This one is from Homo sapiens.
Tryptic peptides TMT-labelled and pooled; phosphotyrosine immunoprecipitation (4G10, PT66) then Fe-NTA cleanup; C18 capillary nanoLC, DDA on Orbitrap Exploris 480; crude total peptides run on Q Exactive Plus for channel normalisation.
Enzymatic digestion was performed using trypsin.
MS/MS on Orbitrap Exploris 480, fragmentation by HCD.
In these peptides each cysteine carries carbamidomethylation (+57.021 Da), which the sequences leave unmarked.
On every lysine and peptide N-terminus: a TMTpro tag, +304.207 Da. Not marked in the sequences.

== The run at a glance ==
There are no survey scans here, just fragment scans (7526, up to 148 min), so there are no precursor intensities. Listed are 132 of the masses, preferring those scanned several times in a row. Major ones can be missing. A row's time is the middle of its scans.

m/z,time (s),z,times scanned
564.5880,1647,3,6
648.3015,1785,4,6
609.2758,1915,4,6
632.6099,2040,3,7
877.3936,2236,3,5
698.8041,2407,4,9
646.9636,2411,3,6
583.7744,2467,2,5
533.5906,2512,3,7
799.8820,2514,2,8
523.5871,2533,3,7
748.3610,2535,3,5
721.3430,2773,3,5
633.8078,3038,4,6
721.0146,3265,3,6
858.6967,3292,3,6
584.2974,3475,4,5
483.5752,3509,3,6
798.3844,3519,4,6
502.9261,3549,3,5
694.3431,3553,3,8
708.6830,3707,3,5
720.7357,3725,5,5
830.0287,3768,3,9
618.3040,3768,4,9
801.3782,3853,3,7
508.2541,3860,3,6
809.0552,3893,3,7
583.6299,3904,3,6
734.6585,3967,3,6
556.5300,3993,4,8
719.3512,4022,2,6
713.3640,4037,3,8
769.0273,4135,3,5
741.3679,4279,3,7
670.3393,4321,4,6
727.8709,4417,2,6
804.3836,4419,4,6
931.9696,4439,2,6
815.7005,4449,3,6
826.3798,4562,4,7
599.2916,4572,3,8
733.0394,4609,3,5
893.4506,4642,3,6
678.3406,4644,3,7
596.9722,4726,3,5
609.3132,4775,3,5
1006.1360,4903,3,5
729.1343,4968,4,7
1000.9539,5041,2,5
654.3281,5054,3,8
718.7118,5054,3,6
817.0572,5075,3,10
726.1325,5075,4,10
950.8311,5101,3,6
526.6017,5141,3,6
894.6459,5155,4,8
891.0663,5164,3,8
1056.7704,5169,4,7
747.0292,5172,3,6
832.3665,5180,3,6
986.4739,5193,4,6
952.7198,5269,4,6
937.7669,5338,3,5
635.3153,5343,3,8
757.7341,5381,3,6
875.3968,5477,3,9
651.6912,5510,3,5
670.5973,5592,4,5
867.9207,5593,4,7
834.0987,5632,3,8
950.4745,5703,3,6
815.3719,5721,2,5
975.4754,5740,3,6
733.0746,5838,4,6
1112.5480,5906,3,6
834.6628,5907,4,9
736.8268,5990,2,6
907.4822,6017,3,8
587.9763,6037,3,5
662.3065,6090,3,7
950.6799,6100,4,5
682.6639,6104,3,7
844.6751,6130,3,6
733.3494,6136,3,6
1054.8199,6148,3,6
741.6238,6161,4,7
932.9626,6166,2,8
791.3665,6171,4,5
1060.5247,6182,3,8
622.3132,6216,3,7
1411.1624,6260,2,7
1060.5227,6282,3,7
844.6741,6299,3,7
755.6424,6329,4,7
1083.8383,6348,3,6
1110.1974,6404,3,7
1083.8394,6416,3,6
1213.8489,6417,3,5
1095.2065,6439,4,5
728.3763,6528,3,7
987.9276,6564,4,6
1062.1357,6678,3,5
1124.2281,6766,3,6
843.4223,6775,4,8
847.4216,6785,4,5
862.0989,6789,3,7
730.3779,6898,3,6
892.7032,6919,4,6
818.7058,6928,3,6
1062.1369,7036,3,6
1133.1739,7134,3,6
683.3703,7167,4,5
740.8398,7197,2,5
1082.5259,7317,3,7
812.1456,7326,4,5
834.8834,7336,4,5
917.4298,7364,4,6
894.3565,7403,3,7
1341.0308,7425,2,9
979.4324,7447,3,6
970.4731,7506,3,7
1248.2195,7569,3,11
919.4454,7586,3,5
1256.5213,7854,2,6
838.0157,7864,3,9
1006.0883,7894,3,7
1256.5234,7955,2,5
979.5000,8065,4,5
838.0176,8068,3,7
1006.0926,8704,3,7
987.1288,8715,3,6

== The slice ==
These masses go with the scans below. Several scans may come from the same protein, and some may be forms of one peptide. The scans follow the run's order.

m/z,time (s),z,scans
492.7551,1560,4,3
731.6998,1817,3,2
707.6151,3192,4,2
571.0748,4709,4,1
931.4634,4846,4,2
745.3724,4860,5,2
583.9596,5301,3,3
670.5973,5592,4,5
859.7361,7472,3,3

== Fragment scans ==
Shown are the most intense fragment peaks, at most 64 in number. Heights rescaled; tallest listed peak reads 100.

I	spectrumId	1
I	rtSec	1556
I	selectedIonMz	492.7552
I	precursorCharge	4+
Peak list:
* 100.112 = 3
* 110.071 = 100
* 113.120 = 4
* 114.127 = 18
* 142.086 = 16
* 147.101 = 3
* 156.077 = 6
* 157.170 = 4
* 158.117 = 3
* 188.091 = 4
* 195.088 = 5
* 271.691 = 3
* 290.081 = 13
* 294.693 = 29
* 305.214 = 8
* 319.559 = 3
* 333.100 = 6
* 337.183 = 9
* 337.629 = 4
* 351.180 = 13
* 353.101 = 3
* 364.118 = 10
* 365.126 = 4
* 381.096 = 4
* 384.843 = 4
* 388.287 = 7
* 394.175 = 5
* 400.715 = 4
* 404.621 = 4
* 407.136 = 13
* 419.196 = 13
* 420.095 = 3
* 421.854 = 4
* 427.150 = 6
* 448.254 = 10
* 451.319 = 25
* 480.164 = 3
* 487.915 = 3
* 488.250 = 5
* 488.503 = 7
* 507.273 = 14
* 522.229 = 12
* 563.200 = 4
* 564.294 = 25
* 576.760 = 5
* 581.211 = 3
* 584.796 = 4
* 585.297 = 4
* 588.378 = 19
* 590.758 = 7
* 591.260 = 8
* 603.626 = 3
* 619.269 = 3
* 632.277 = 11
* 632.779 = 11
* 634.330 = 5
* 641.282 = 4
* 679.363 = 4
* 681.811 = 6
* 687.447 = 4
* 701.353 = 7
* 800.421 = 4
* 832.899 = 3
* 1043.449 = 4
Candidates, best first:
- SDGHVY[Phospho]HTVHK [99%]
Source protein: Sodium-dependent phosphate transporter 2 (SLC20A2, Q08357)
Ion assignments:
110.071 → imm(H)
294.693 → y(2)²⁺
451.319 → y(1)
564.294 → b(3)
588.378 → y(2)
507.273 → b(2)
351.180 → b(4)²⁺
522.229 → b(6)²⁺
632.779 → b(8)-H2O²⁺ M+1
632.277 → b(8)-H2O²⁺
591.260 → b(7)²⁺ M+1
305.214 → intact tag
488.503 → precursor-NH3⁴⁺
590.758 → b(7)²⁺
701.353 → b(4)
681.811 → b(9)-H2O²⁺
195.088 → internal GH
394.175 → b(7)³⁺
634.330 → y(7)²⁺
488.250 → precursor-H2O⁴⁺
585.297 → y(6)²⁺ M+1
641.282 → b(8)²⁺
584.796 → y(6)²⁺
800.421 → b(5)
400.715 → b(5)²⁺
687.447 → y(3)
1043.449 → b(6)
381.096 → internal Y[Phospho]H
480.164 → internal HVY[Phospho]
487.915 → y(9)³⁺
353.101 → internal Y[Phospho]H-CO
581.211 → internal VY[Phospho]HT

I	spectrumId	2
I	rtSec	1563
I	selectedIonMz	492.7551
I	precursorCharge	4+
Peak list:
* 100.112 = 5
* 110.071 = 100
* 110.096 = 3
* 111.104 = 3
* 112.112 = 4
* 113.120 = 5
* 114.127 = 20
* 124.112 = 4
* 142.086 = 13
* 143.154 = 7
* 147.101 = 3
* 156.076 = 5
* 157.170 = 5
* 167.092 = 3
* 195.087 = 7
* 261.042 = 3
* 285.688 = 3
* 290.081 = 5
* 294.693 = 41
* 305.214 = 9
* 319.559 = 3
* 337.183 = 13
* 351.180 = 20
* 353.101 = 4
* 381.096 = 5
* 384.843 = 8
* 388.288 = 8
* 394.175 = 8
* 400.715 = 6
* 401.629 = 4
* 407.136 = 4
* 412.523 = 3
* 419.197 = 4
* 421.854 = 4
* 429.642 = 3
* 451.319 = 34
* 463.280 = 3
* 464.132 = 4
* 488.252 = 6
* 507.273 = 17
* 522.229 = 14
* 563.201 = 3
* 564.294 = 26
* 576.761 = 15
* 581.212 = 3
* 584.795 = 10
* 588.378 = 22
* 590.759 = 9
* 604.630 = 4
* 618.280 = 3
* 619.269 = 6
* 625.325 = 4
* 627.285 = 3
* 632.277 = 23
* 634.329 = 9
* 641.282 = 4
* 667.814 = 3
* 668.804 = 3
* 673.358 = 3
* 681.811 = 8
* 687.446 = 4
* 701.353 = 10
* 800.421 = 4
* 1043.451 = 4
The same precursor as scan 1 and at about the same time. The peaks in common include scan 1's b(7)³⁺, b(8)²⁺, y(1), y(2), y(2)²⁺, y(3), y(6)²⁺ and y(7)²⁺.
Candidates, best first:
- SDGHVY[Phospho]HTVHK [99%]
Source protein: Sodium-dependent phosphate transporter 2 (SLC20A2, Q08357)
Ion assignments:
110.071 → imm(H)
294.693 → y(2)²⁺
451.319 → y(1)
564.294 → b(3)
632.277 → b(8)-H2O²⁺
588.378 → y(2)
351.180 → b(4)²⁺
507.273 → b(2)
522.229 → b(6)²⁺
584.795 → y(6)²⁺
701.353 → b(4)
305.214 → intact tag
590.759 → b(7)²⁺
634.329 → y(7)²⁺
681.811 → b(9)-H2O²⁺
394.175 → b(7)³⁺
195.087 → internal GH
400.715 → b(5)²⁺
488.252 → precursor-H2O⁴⁺
381.096 → internal Y[Phospho]H
800.421 → b(5)
687.446 → y(3)
1043.451 → b(6)
625.325 → y(7)-H2O²⁺
353.101 → internal Y[Phospho]H-CO
641.282 → b(8)²⁺
581.212 → internal VY[Phospho]HT
463.280 → y(5)²⁺
167.092 → internal GH-CO
673.358 → a(4)

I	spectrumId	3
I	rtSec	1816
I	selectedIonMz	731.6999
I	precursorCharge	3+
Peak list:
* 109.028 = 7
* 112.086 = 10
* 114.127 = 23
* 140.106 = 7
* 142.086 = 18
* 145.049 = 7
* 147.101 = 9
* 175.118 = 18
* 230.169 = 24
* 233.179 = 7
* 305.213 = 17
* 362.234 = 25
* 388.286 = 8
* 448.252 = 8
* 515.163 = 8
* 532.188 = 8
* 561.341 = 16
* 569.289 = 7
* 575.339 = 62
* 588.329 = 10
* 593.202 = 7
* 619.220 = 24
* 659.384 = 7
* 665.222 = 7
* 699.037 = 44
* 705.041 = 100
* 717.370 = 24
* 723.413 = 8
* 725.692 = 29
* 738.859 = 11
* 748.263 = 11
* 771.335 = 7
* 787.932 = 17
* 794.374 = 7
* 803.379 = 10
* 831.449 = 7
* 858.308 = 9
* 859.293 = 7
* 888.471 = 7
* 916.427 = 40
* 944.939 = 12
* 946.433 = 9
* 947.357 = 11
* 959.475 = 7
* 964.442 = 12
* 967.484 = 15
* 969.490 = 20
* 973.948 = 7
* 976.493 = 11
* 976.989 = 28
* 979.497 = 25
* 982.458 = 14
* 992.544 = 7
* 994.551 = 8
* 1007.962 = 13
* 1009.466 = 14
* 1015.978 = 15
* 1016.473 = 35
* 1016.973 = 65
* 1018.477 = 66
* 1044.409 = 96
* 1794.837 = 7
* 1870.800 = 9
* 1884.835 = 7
Candidates, best first:
- GPEEKPAQESNY[Phospho]R [99%]
Source protein: Sodium-dependent phosphate transporter 2 (SLC20A2, Q08357)
Ion assignments:
1044.409 → y(8)
575.339 → b(5)²⁺
699.037 → precursor-H3PO4³⁺
916.427 → y(12)²⁺
725.692 → precursor-H2O³⁺
362.234 → b(1)
619.220 → y(4)
717.370 → b(4)
175.118 → y(1)
787.932 → b(9)²⁺
305.213 → intact tag
738.859 → y(9)²⁺
748.263 → y(5)
947.357 → y(7)
112.086 → imm(R-NH3)
588.329 → b(3)
803.379 → y(10)²⁺
858.308 → y(6)-H2O
723.413 → b(8)²⁺
532.188 → y(3)
515.163 → y(3)-NH3
831.449 → b(10)²⁺
659.384 → b(7)²⁺
859.293 → y(6)-NH3
794.374 → y(10)-H2O²⁺
888.471 → b(11)²⁺

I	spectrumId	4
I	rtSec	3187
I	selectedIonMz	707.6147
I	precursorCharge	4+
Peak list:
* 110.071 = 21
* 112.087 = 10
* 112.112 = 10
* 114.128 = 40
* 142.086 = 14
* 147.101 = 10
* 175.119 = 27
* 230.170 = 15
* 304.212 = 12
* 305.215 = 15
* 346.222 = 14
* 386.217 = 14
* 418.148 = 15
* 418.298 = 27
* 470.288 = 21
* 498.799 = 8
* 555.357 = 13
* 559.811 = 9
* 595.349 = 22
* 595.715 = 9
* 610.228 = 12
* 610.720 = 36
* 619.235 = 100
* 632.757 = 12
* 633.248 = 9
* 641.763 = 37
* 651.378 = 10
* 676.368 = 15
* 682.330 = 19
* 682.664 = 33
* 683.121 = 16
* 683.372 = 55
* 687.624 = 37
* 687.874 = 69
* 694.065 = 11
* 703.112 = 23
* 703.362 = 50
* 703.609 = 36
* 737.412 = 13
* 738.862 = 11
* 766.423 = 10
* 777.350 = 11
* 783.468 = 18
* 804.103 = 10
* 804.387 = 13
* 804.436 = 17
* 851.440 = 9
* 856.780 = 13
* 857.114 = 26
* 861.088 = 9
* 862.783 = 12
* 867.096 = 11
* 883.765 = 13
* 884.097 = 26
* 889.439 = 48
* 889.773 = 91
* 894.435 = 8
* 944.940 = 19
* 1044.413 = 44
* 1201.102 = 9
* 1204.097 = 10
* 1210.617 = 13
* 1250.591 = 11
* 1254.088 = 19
Against scan 3, the neutral mass is about 634.35 Da heavier. The peaks in common include scan 3's y(1), y(8) and y(9)²⁺.
Candidates, best first:
- IHIDRGPEEKPAQESNY[Phospho]R [99%]
Source protein: Sodium-dependent phosphate transporter 2 (SLC20A2, Q08357)
Ion assignments:
703.362 → precursor-NH3⁴⁺
1044.413 → y(8)
703.609 → precursor-NH3⁴⁺ M+1
682.664 → y(14)³⁺ M+1
418.298 → b(1)
175.119 → y(1)
703.112 → precursor-H2O⁴⁺
595.349 → b(10)³⁺
470.288 → b(5)²⁺
110.071 → imm(H)
944.940 → y(13)²⁺
682.330 → y(14)³⁺
783.468 → b(4)
804.436 → b(16)³⁺ M+1
683.121 → precursor-H3PO4⁴⁺
418.148 → y(2)
676.368 → b(9)²⁺
305.215 → intact tag
555.357 → b(2)
694.065 → b(13)³⁺
738.862 → y(9)²⁺
804.103 → b(16)³⁺
112.087 → imm(R-NH3)
651.378 → b(12)³⁺
498.799 → b(6)²⁺

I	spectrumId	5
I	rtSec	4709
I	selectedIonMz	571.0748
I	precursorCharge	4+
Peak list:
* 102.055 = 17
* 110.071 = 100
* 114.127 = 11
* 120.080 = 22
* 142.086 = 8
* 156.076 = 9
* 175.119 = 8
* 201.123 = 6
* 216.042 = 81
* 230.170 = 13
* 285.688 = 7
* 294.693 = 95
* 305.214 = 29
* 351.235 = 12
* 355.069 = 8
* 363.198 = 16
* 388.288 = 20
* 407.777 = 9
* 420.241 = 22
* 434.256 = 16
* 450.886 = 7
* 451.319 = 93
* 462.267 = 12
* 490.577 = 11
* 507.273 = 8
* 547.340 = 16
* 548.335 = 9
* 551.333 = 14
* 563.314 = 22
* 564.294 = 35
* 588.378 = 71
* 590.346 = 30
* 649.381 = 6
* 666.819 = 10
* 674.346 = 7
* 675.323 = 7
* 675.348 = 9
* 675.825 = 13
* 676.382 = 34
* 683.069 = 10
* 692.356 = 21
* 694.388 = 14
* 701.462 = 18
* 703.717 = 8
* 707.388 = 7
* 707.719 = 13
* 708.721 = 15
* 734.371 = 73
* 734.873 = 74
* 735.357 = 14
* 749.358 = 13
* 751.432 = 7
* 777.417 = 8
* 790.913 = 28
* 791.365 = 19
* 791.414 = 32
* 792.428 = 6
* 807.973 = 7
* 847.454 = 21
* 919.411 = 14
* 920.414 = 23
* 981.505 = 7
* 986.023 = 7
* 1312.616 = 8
Candidates, best first:
- DSGLY[Phospho]KDLLHK [99%]
Source protein: Sodium-dependent phosphate transporter 2 (SLC20A2, Q08357)
Ion assignments:
110.071 → imm(H)
294.693 → y(2)²⁺
451.319 → y(1)
216.042 → imm(Y(ph))
734.873 → b(7)²⁺ M+1
734.371 → b(7)²⁺
588.378 → y(2)
564.294 → b(3)
791.414 → b(8)²⁺ M+1
305.214 → intact tag
790.913 → b(8)²⁺
920.414 → b(5)
420.241 → b(1)
847.454 → b(9)²⁺
791.365 → internal Y[Phospho]KD
701.462 → y(3)
351.235 → y(3)²⁺
548.335 → internal KD
407.777 → y(4)²⁺
507.273 → b(2)

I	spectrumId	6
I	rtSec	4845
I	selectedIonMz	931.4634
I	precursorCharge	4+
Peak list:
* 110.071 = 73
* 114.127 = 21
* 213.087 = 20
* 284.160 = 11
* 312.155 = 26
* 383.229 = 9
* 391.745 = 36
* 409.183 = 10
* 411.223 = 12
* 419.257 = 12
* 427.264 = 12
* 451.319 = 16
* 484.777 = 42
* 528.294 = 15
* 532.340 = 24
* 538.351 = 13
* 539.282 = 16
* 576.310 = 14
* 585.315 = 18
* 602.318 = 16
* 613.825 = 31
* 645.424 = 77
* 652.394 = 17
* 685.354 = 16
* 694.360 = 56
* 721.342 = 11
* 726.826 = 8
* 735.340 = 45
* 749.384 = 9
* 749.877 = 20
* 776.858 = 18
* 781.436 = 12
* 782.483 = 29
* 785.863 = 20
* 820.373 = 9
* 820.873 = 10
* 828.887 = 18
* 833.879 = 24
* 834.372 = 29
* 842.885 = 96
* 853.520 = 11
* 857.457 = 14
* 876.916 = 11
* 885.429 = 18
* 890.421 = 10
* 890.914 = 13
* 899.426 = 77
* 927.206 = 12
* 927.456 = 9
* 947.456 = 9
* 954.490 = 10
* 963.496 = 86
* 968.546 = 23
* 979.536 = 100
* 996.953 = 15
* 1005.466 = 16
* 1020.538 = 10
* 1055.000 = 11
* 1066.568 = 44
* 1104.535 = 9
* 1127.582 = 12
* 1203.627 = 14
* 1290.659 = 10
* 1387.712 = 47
Candidates, best first:
- NLLHADSNGY[Phospho]TNLPDVVQPSHSPTENSK [99%]
Source protein: Misshapen-like kinase 1 (MINK1, Q8N4C8)
Ion assignments:
979.536 → y(6)
842.885 → b(12)²⁺
963.496 → y(15)²⁺
899.426 → b(13)²⁺
645.424 → b(3)
110.071 → imm(H)
694.360 → y(10)²⁺
1387.712 → y(10)
735.340 → b(10)²⁺
1066.568 → y(7)
484.777 → b(6)²⁺
391.745 → b(4)²⁺
613.825 → b(9)²⁺
782.483 → b(4)
834.372 → b(12)-NH3²⁺
312.155 → internal PDV
833.879 → b(12)-H2O²⁺
532.340 → b(2)
968.546 → b(6)
213.087 → internal PD
749.877 → y(11)-NH3²⁺
785.863 → b(11)²⁺
585.315 → b(8)²⁺
776.858 → b(11)-H2O²⁺
652.394 → y(3)
539.282 → internal PDVVQ
1005.466 → b(15)²⁺
602.318 → y(8)²⁺
685.354 → y(10)-H2O²⁺
451.319 → y(1)
528.294 → b(7)²⁺
996.953 → b(15)-NH3²⁺
1203.627 → y(8)
857.457 → y(13)²⁺
576.310 → b(8)-H2O²⁺
538.351 → y(2)
890.914 → b(13)-NH3²⁺
411.223 → internal PDVV
427.264 → b(5)²⁺
927.206 → precursor-NH3⁴⁺
781.436 → y(4)
419.257 → b(1)
1127.582 → y(18)²⁺
1055.000 → b(16)²⁺
853.520 → b(5)
954.490 → y(15)-H2O²⁺
890.421 → b(13)-H2O²⁺
409.183 → internal PSHS
1290.659 → y(9)
1104.535 → b(17)²⁺
927.456 → precursor-NH3⁴⁺ M+1
749.384 → y(11)-H2O²⁺
383.229 → b(4)-NH3²⁺
726.826 → b(10)-NH3²⁺

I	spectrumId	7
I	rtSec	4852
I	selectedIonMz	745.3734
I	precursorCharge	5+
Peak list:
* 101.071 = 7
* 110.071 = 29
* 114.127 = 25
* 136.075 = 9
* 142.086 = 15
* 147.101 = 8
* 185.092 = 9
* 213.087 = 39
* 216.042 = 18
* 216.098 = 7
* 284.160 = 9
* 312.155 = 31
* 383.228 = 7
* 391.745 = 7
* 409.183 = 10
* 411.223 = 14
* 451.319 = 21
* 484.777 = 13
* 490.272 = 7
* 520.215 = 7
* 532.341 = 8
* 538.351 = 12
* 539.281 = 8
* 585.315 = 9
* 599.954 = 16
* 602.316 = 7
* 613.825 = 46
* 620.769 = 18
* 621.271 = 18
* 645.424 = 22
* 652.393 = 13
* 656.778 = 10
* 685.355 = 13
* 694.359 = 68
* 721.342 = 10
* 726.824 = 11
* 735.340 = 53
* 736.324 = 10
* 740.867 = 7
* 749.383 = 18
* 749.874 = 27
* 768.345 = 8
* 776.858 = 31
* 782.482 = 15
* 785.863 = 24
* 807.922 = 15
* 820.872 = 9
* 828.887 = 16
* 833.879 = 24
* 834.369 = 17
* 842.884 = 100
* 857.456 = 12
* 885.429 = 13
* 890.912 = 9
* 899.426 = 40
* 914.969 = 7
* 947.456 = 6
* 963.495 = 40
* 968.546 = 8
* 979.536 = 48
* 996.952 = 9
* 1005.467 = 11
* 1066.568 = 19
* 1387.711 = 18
Same neutral mass as scan 6, at another charge and at about the same time. The peaks in common include scan 6's y(3), y(6), y(7), y(8)²⁺, y(10), y(10)²⁺, y(13)²⁺ and y(15)²⁺.
Candidates, best first:
- NLLHADSNGY[Phospho]TNLPDVVQPSHSPTENSK [99%]
Source protein: Misshapen-like kinase 1 (MINK1, Q8N4C8)
Ion assignments:
842.884 → b(12)²⁺
694.359 → y(10)²⁺
735.340 → b(10)²⁺
979.536 → y(6)
613.825 → b(9)²⁺
963.495 → y(15)²⁺
899.426 → b(13)²⁺
213.087 → internal PD
776.858 → b(11)-H2O²⁺
312.155 → internal PDV
110.071 → imm(H)
749.874 → y(11)-NH3²⁺
833.879 → b(12)-H2O²⁺
785.863 → b(11)²⁺
645.424 → b(3)
451.319 → y(1)
1066.568 → y(7)
1387.711 → y(10)
216.042 → imm(Y(ph))
749.383 → y(11)-H2O²⁺
834.369 → b(12)-NH3²⁺
782.482 → b(4)
807.922 → y(12)²⁺
411.223 → internal PDVV
652.393 → y(3)
685.355 → y(10)-H2O²⁺
484.777 → b(6)²⁺
538.351 → y(2)
857.456 → y(13)²⁺
1005.467 → b(15)²⁺
726.824 → b(10)-NH3²⁺
409.183 → internal PSHS
185.092 → internal PS
585.315 → b(8)²⁺
136.075 → imm(Y)
996.952 → b(15)-NH3²⁺
890.912 → b(13)-NH3²⁺
532.341 → b(2)
968.546 → b(6)
539.281 → internal PDVVQ
391.745 → b(4)²⁺
383.228 → b(4)-NH3²⁺
490.272 → y(6)²⁺
602.316 → y(8)²⁺
216.098 → internal TN
101.071 → imm(Q)
914.969 → y(14)²⁺

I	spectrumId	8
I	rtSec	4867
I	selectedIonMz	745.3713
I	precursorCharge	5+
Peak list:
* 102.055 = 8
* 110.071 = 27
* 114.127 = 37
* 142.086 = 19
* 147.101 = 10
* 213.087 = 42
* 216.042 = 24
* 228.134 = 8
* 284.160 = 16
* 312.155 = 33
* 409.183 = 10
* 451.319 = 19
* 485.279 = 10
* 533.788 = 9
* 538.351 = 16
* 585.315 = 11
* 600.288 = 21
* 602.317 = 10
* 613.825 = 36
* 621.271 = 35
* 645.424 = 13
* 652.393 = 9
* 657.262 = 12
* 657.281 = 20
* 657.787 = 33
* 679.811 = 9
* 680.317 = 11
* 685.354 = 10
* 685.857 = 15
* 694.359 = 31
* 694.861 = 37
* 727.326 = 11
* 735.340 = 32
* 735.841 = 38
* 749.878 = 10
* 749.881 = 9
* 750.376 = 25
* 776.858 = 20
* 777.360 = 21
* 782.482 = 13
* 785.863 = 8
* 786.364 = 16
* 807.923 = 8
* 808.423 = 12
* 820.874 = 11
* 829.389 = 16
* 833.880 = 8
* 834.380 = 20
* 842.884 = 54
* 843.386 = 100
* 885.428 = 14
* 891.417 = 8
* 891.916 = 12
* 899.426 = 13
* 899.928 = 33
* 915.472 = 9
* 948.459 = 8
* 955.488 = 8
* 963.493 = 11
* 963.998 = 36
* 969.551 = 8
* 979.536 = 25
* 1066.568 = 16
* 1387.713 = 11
The same neutral mass as scan 6, in a different charge state and at about the same time. The peaks in common include that scan's y(2), y(3), y(6), y(7), y(8)²⁺, y(10), y(10)²⁺ and y(15)²⁺.
Candidates, best first:
- NLLHADSNGY[Phospho]TNLPDVVQPSHSPTENSK [99%]
Source protein: Misshapen-like kinase 1 (MINK1, Q8N4C8)
Ion assignments:
843.386 → b(12)²⁺ M+1
842.884 → b(12)²⁺
735.841 → b(10)²⁺ M+1
694.861 → y(10)²⁺ M+1
613.825 → b(9)²⁺
312.155 → internal PDV
735.340 → b(10)²⁺
694.359 → y(10)²⁺
110.071 → imm(H)
979.536 → y(6)
216.042 → imm(Y(ph))
777.360 → b(11)-H2O²⁺ M+1
776.858 → b(11)-H2O²⁺
451.319 → y(1)
538.351 → y(2)
1066.568 → y(7)
685.857 → y(10)-H2O²⁺ M+1
782.482 → b(4)
645.424 → b(3)
899.426 → b(13)²⁺
808.423 → y(12)²⁺ M+1
963.493 → y(15)²⁺
585.315 → b(8)²⁺
1387.713 → y(10)
409.183 → internal PSHS
685.354 → y(10)-H2O²⁺
602.317 → y(8)²⁺
749.878 → y(11)-NH3²⁺
652.393 → y(3)
533.788 → y(7)²⁺
785.863 → b(11)²⁺
833.880 → b(12)-H2O²⁺
807.923 → y(12)²⁺
102.055 → imm(E)

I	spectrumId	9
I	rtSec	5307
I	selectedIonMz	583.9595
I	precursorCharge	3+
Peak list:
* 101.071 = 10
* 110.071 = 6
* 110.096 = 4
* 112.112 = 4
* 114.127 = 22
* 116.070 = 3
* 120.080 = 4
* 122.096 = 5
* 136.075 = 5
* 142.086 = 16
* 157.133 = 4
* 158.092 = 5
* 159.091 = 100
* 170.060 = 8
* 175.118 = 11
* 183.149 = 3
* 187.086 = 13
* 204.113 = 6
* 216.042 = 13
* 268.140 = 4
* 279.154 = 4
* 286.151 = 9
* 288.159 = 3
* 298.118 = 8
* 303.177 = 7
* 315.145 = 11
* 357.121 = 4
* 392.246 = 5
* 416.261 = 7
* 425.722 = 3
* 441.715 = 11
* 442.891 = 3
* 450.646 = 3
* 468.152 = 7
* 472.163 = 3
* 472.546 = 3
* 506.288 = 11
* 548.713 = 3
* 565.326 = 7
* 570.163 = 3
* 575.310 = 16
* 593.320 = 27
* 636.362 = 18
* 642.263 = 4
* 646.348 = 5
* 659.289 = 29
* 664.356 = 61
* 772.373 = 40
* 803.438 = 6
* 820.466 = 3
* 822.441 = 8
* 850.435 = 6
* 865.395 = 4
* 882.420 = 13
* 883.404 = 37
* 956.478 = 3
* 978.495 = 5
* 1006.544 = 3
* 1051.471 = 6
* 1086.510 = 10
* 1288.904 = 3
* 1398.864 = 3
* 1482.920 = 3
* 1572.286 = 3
Candidates, best first:
- SNSAWQIY[Phospho]LQR [99%]
Source protein: Misshapen-like kinase 1 (MINK1, Q8N4C8)
Ion assignments:
159.091 → imm(W)
664.356 → b(4)
772.373 → y(5)
883.404 → y(6)-NH3
659.289 → y(4)
593.320 → b(3)
636.362 → a(4)
575.310 → b(3)-H2O
216.042 → imm(Y(ph))
315.145 → internal WQ
175.118 → y(1)
506.288 → b(2)
1086.510 → y(7)
101.071 → imm(Q)
286.151 → y(2)-NH3
822.441 → a(5)
416.261 → y(3)
303.177 → y(2)
565.326 → a(3)
850.435 → b(5)
978.495 → b(6)
646.348 → b(4)-H2O
392.246 → b(1)
136.075 → imm(Y)
158.092 → y(1)-NH3
357.121 → internal IY[Phospho]
642.263 → y(4)-NH3

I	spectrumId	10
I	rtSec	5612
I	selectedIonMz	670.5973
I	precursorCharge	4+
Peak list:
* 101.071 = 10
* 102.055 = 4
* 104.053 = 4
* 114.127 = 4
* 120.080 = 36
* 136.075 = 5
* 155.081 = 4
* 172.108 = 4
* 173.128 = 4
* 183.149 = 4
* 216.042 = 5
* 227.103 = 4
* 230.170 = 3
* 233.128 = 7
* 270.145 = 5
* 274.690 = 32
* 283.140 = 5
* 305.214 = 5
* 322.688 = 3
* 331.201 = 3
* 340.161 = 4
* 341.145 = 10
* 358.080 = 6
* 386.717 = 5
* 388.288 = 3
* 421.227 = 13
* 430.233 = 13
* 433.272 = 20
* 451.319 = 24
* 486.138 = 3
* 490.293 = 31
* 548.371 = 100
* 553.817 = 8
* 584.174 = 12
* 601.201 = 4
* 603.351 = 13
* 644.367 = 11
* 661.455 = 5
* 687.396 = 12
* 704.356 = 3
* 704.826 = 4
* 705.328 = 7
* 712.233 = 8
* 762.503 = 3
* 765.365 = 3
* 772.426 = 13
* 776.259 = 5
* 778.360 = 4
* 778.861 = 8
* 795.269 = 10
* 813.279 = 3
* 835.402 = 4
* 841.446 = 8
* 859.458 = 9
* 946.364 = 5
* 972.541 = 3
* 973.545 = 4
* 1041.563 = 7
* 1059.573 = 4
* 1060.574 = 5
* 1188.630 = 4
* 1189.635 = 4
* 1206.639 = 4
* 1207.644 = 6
Candidates, best first:
- QGPGQSLSFPENY[Phospho]QTLPK [98%]
Source protein: Pleckstrin homology domain-containing family A member 7 (PLEKHA7, Q6IQ23)
Ion assignments:
548.371 → y(2)
120.080 → imm(F)
274.690 → y(2)²⁺
490.293 → b(2)
451.319 → y(1)
433.272 → b(1)
772.426 → b(5)
584.174 → internal PENY[Phospho]
644.367 → b(4)
341.145 → internal PEN
101.071 → imm(Q)
859.458 → b(6)
841.446 → b(6)-H2O
712.233 → internal PENY[Phospho]Q
1041.563 → b(8)-H2O
358.080 → internal NY[Phospho]
216.042 → imm(Y(ph))
661.455 → y(3)
305.214 → intact tag
283.140 → internal PGQ
136.075 → imm(Y)
227.103 → internal PE
1189.635 → b(9)-H2O M+1
102.055 → imm(E)
1206.639 → b(9)
1188.630 → b(9)-H2O
1059.573 → b(8)
155.081 → internal GP
340.161 → internal GPGQ
972.541 → b(7)
762.503 → y(4)
486.138 → internal NY[Phospho]Q
813.279 → internal PENY[Phospho]QT

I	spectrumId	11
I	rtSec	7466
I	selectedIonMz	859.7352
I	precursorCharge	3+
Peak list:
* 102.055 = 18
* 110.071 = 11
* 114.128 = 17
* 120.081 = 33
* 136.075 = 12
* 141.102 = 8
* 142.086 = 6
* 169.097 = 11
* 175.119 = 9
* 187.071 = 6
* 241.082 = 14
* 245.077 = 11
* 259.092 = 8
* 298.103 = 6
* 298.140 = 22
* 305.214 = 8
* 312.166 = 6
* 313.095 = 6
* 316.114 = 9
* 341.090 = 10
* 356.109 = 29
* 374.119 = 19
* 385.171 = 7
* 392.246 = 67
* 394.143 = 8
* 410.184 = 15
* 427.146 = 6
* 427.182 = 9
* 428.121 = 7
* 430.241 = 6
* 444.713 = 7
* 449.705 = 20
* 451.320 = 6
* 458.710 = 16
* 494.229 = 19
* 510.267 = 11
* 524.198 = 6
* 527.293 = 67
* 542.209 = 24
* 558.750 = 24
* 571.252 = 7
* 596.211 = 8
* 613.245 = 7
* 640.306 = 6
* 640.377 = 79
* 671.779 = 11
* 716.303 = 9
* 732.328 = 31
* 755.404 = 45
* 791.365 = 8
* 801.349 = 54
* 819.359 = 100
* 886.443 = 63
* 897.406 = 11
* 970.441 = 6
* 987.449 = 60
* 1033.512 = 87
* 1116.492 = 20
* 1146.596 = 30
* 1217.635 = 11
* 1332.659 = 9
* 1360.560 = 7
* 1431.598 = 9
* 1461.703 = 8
Candidates, best first:
- SPY[Phospho]SPAEEDALFMDLPTGPR [99%]
Source protein: Pleckstrin homology domain-containing family A member 7 (PLEKHA7, Q6IQ23)
Ion assignments:
819.359 → b(4)
1033.512 → y(9)
640.377 → y(6)
392.246 → b(1)
527.293 → y(5)
886.443 → y(8)
987.449 → b(6)
801.349 → b(4)-H2O
755.404 → y(7)
120.081 → imm(F)
732.328 → b(3)
1146.596 → y(10)
356.109 → internal EED-H2O
542.209 → internal PAEED
298.140 → internal PAE
1116.492 → b(7)
374.119 → internal EED
102.055 → imm(E)
241.082 → internal EE-H2O
136.075 → imm(Y)
245.077 → internal ED
510.267 → y(5)-NH3
169.097 → internal PA
1217.635 → y(11)
341.090 → internal PY[Phospho]
316.114 → internal EDA
1332.659 → y(12)
1431.598 → b(10)
175.119 → y(1)
427.182 → internal PAEE
1461.703 → y(13)
259.092 → internal EE
141.102 → internal PA-CO
596.211 → internal PY[Phospho]SPA
791.365 → a(4)
394.143 → internal FMD
305.214 → intact tag
428.121 → internal PY[Phospho]S
613.245 → internal PAEEDA
385.171 → internal SPAE
1360.560 → b(9)
312.166 → y(3)-NH3
187.071 → internal DA
430.241 → y(4)
313.095 → internal PY[Phospho]-CO
298.103 → internal EDA-H2O

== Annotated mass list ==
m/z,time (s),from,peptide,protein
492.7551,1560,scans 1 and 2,SDGHVY[Phospho]HTVHK,SLC20A2
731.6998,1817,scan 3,GPEEKPAQESNY[Phospho]R,SLC20A2
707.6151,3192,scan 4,IHIDRGPEEKPAQESNY[Phospho]R,SLC20A2
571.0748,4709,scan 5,DSGLY[Phospho]KDLLHK,SLC20A2
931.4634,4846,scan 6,NLLHADSNGY[Phospho]TNLPDVVQPSHSPTENSK,MINK1
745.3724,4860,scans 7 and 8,NLLHADSNGY[Phospho]TNLPDVVQPSHSPTENSK,MINK1
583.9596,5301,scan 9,SNSAWQIY[Phospho]LQR,MINK1
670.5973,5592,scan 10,QGPGQSLSFPENY[Phospho]QTLPK,PLEKHA7
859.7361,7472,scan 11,SPY[Phospho]SPAEEDALFMDLPTGPR,PLEKHA7

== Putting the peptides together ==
- Scans 1, 2, 3, 4 and 5: 4 peptides of Sodium-dependent phosphate transporter 2 (SLC20A2, Q08357). These scans cover residues 339-378 of its 652 residues.
- Scans 6, 7, 8 and 9: 2 peptides of Misshapen-like kinase 1 (MINK1, Q8N4C8). These scans cover residues 699-709 and 897-924 of its 1332 residues.
- Scans 10 and 11: 2 peptides of Pleckstrin homology domain-containing family A member 7 (PLEKHA7, Q6IQ23). These scans cover residues 363-382 and 458-475 of its 1121 residues.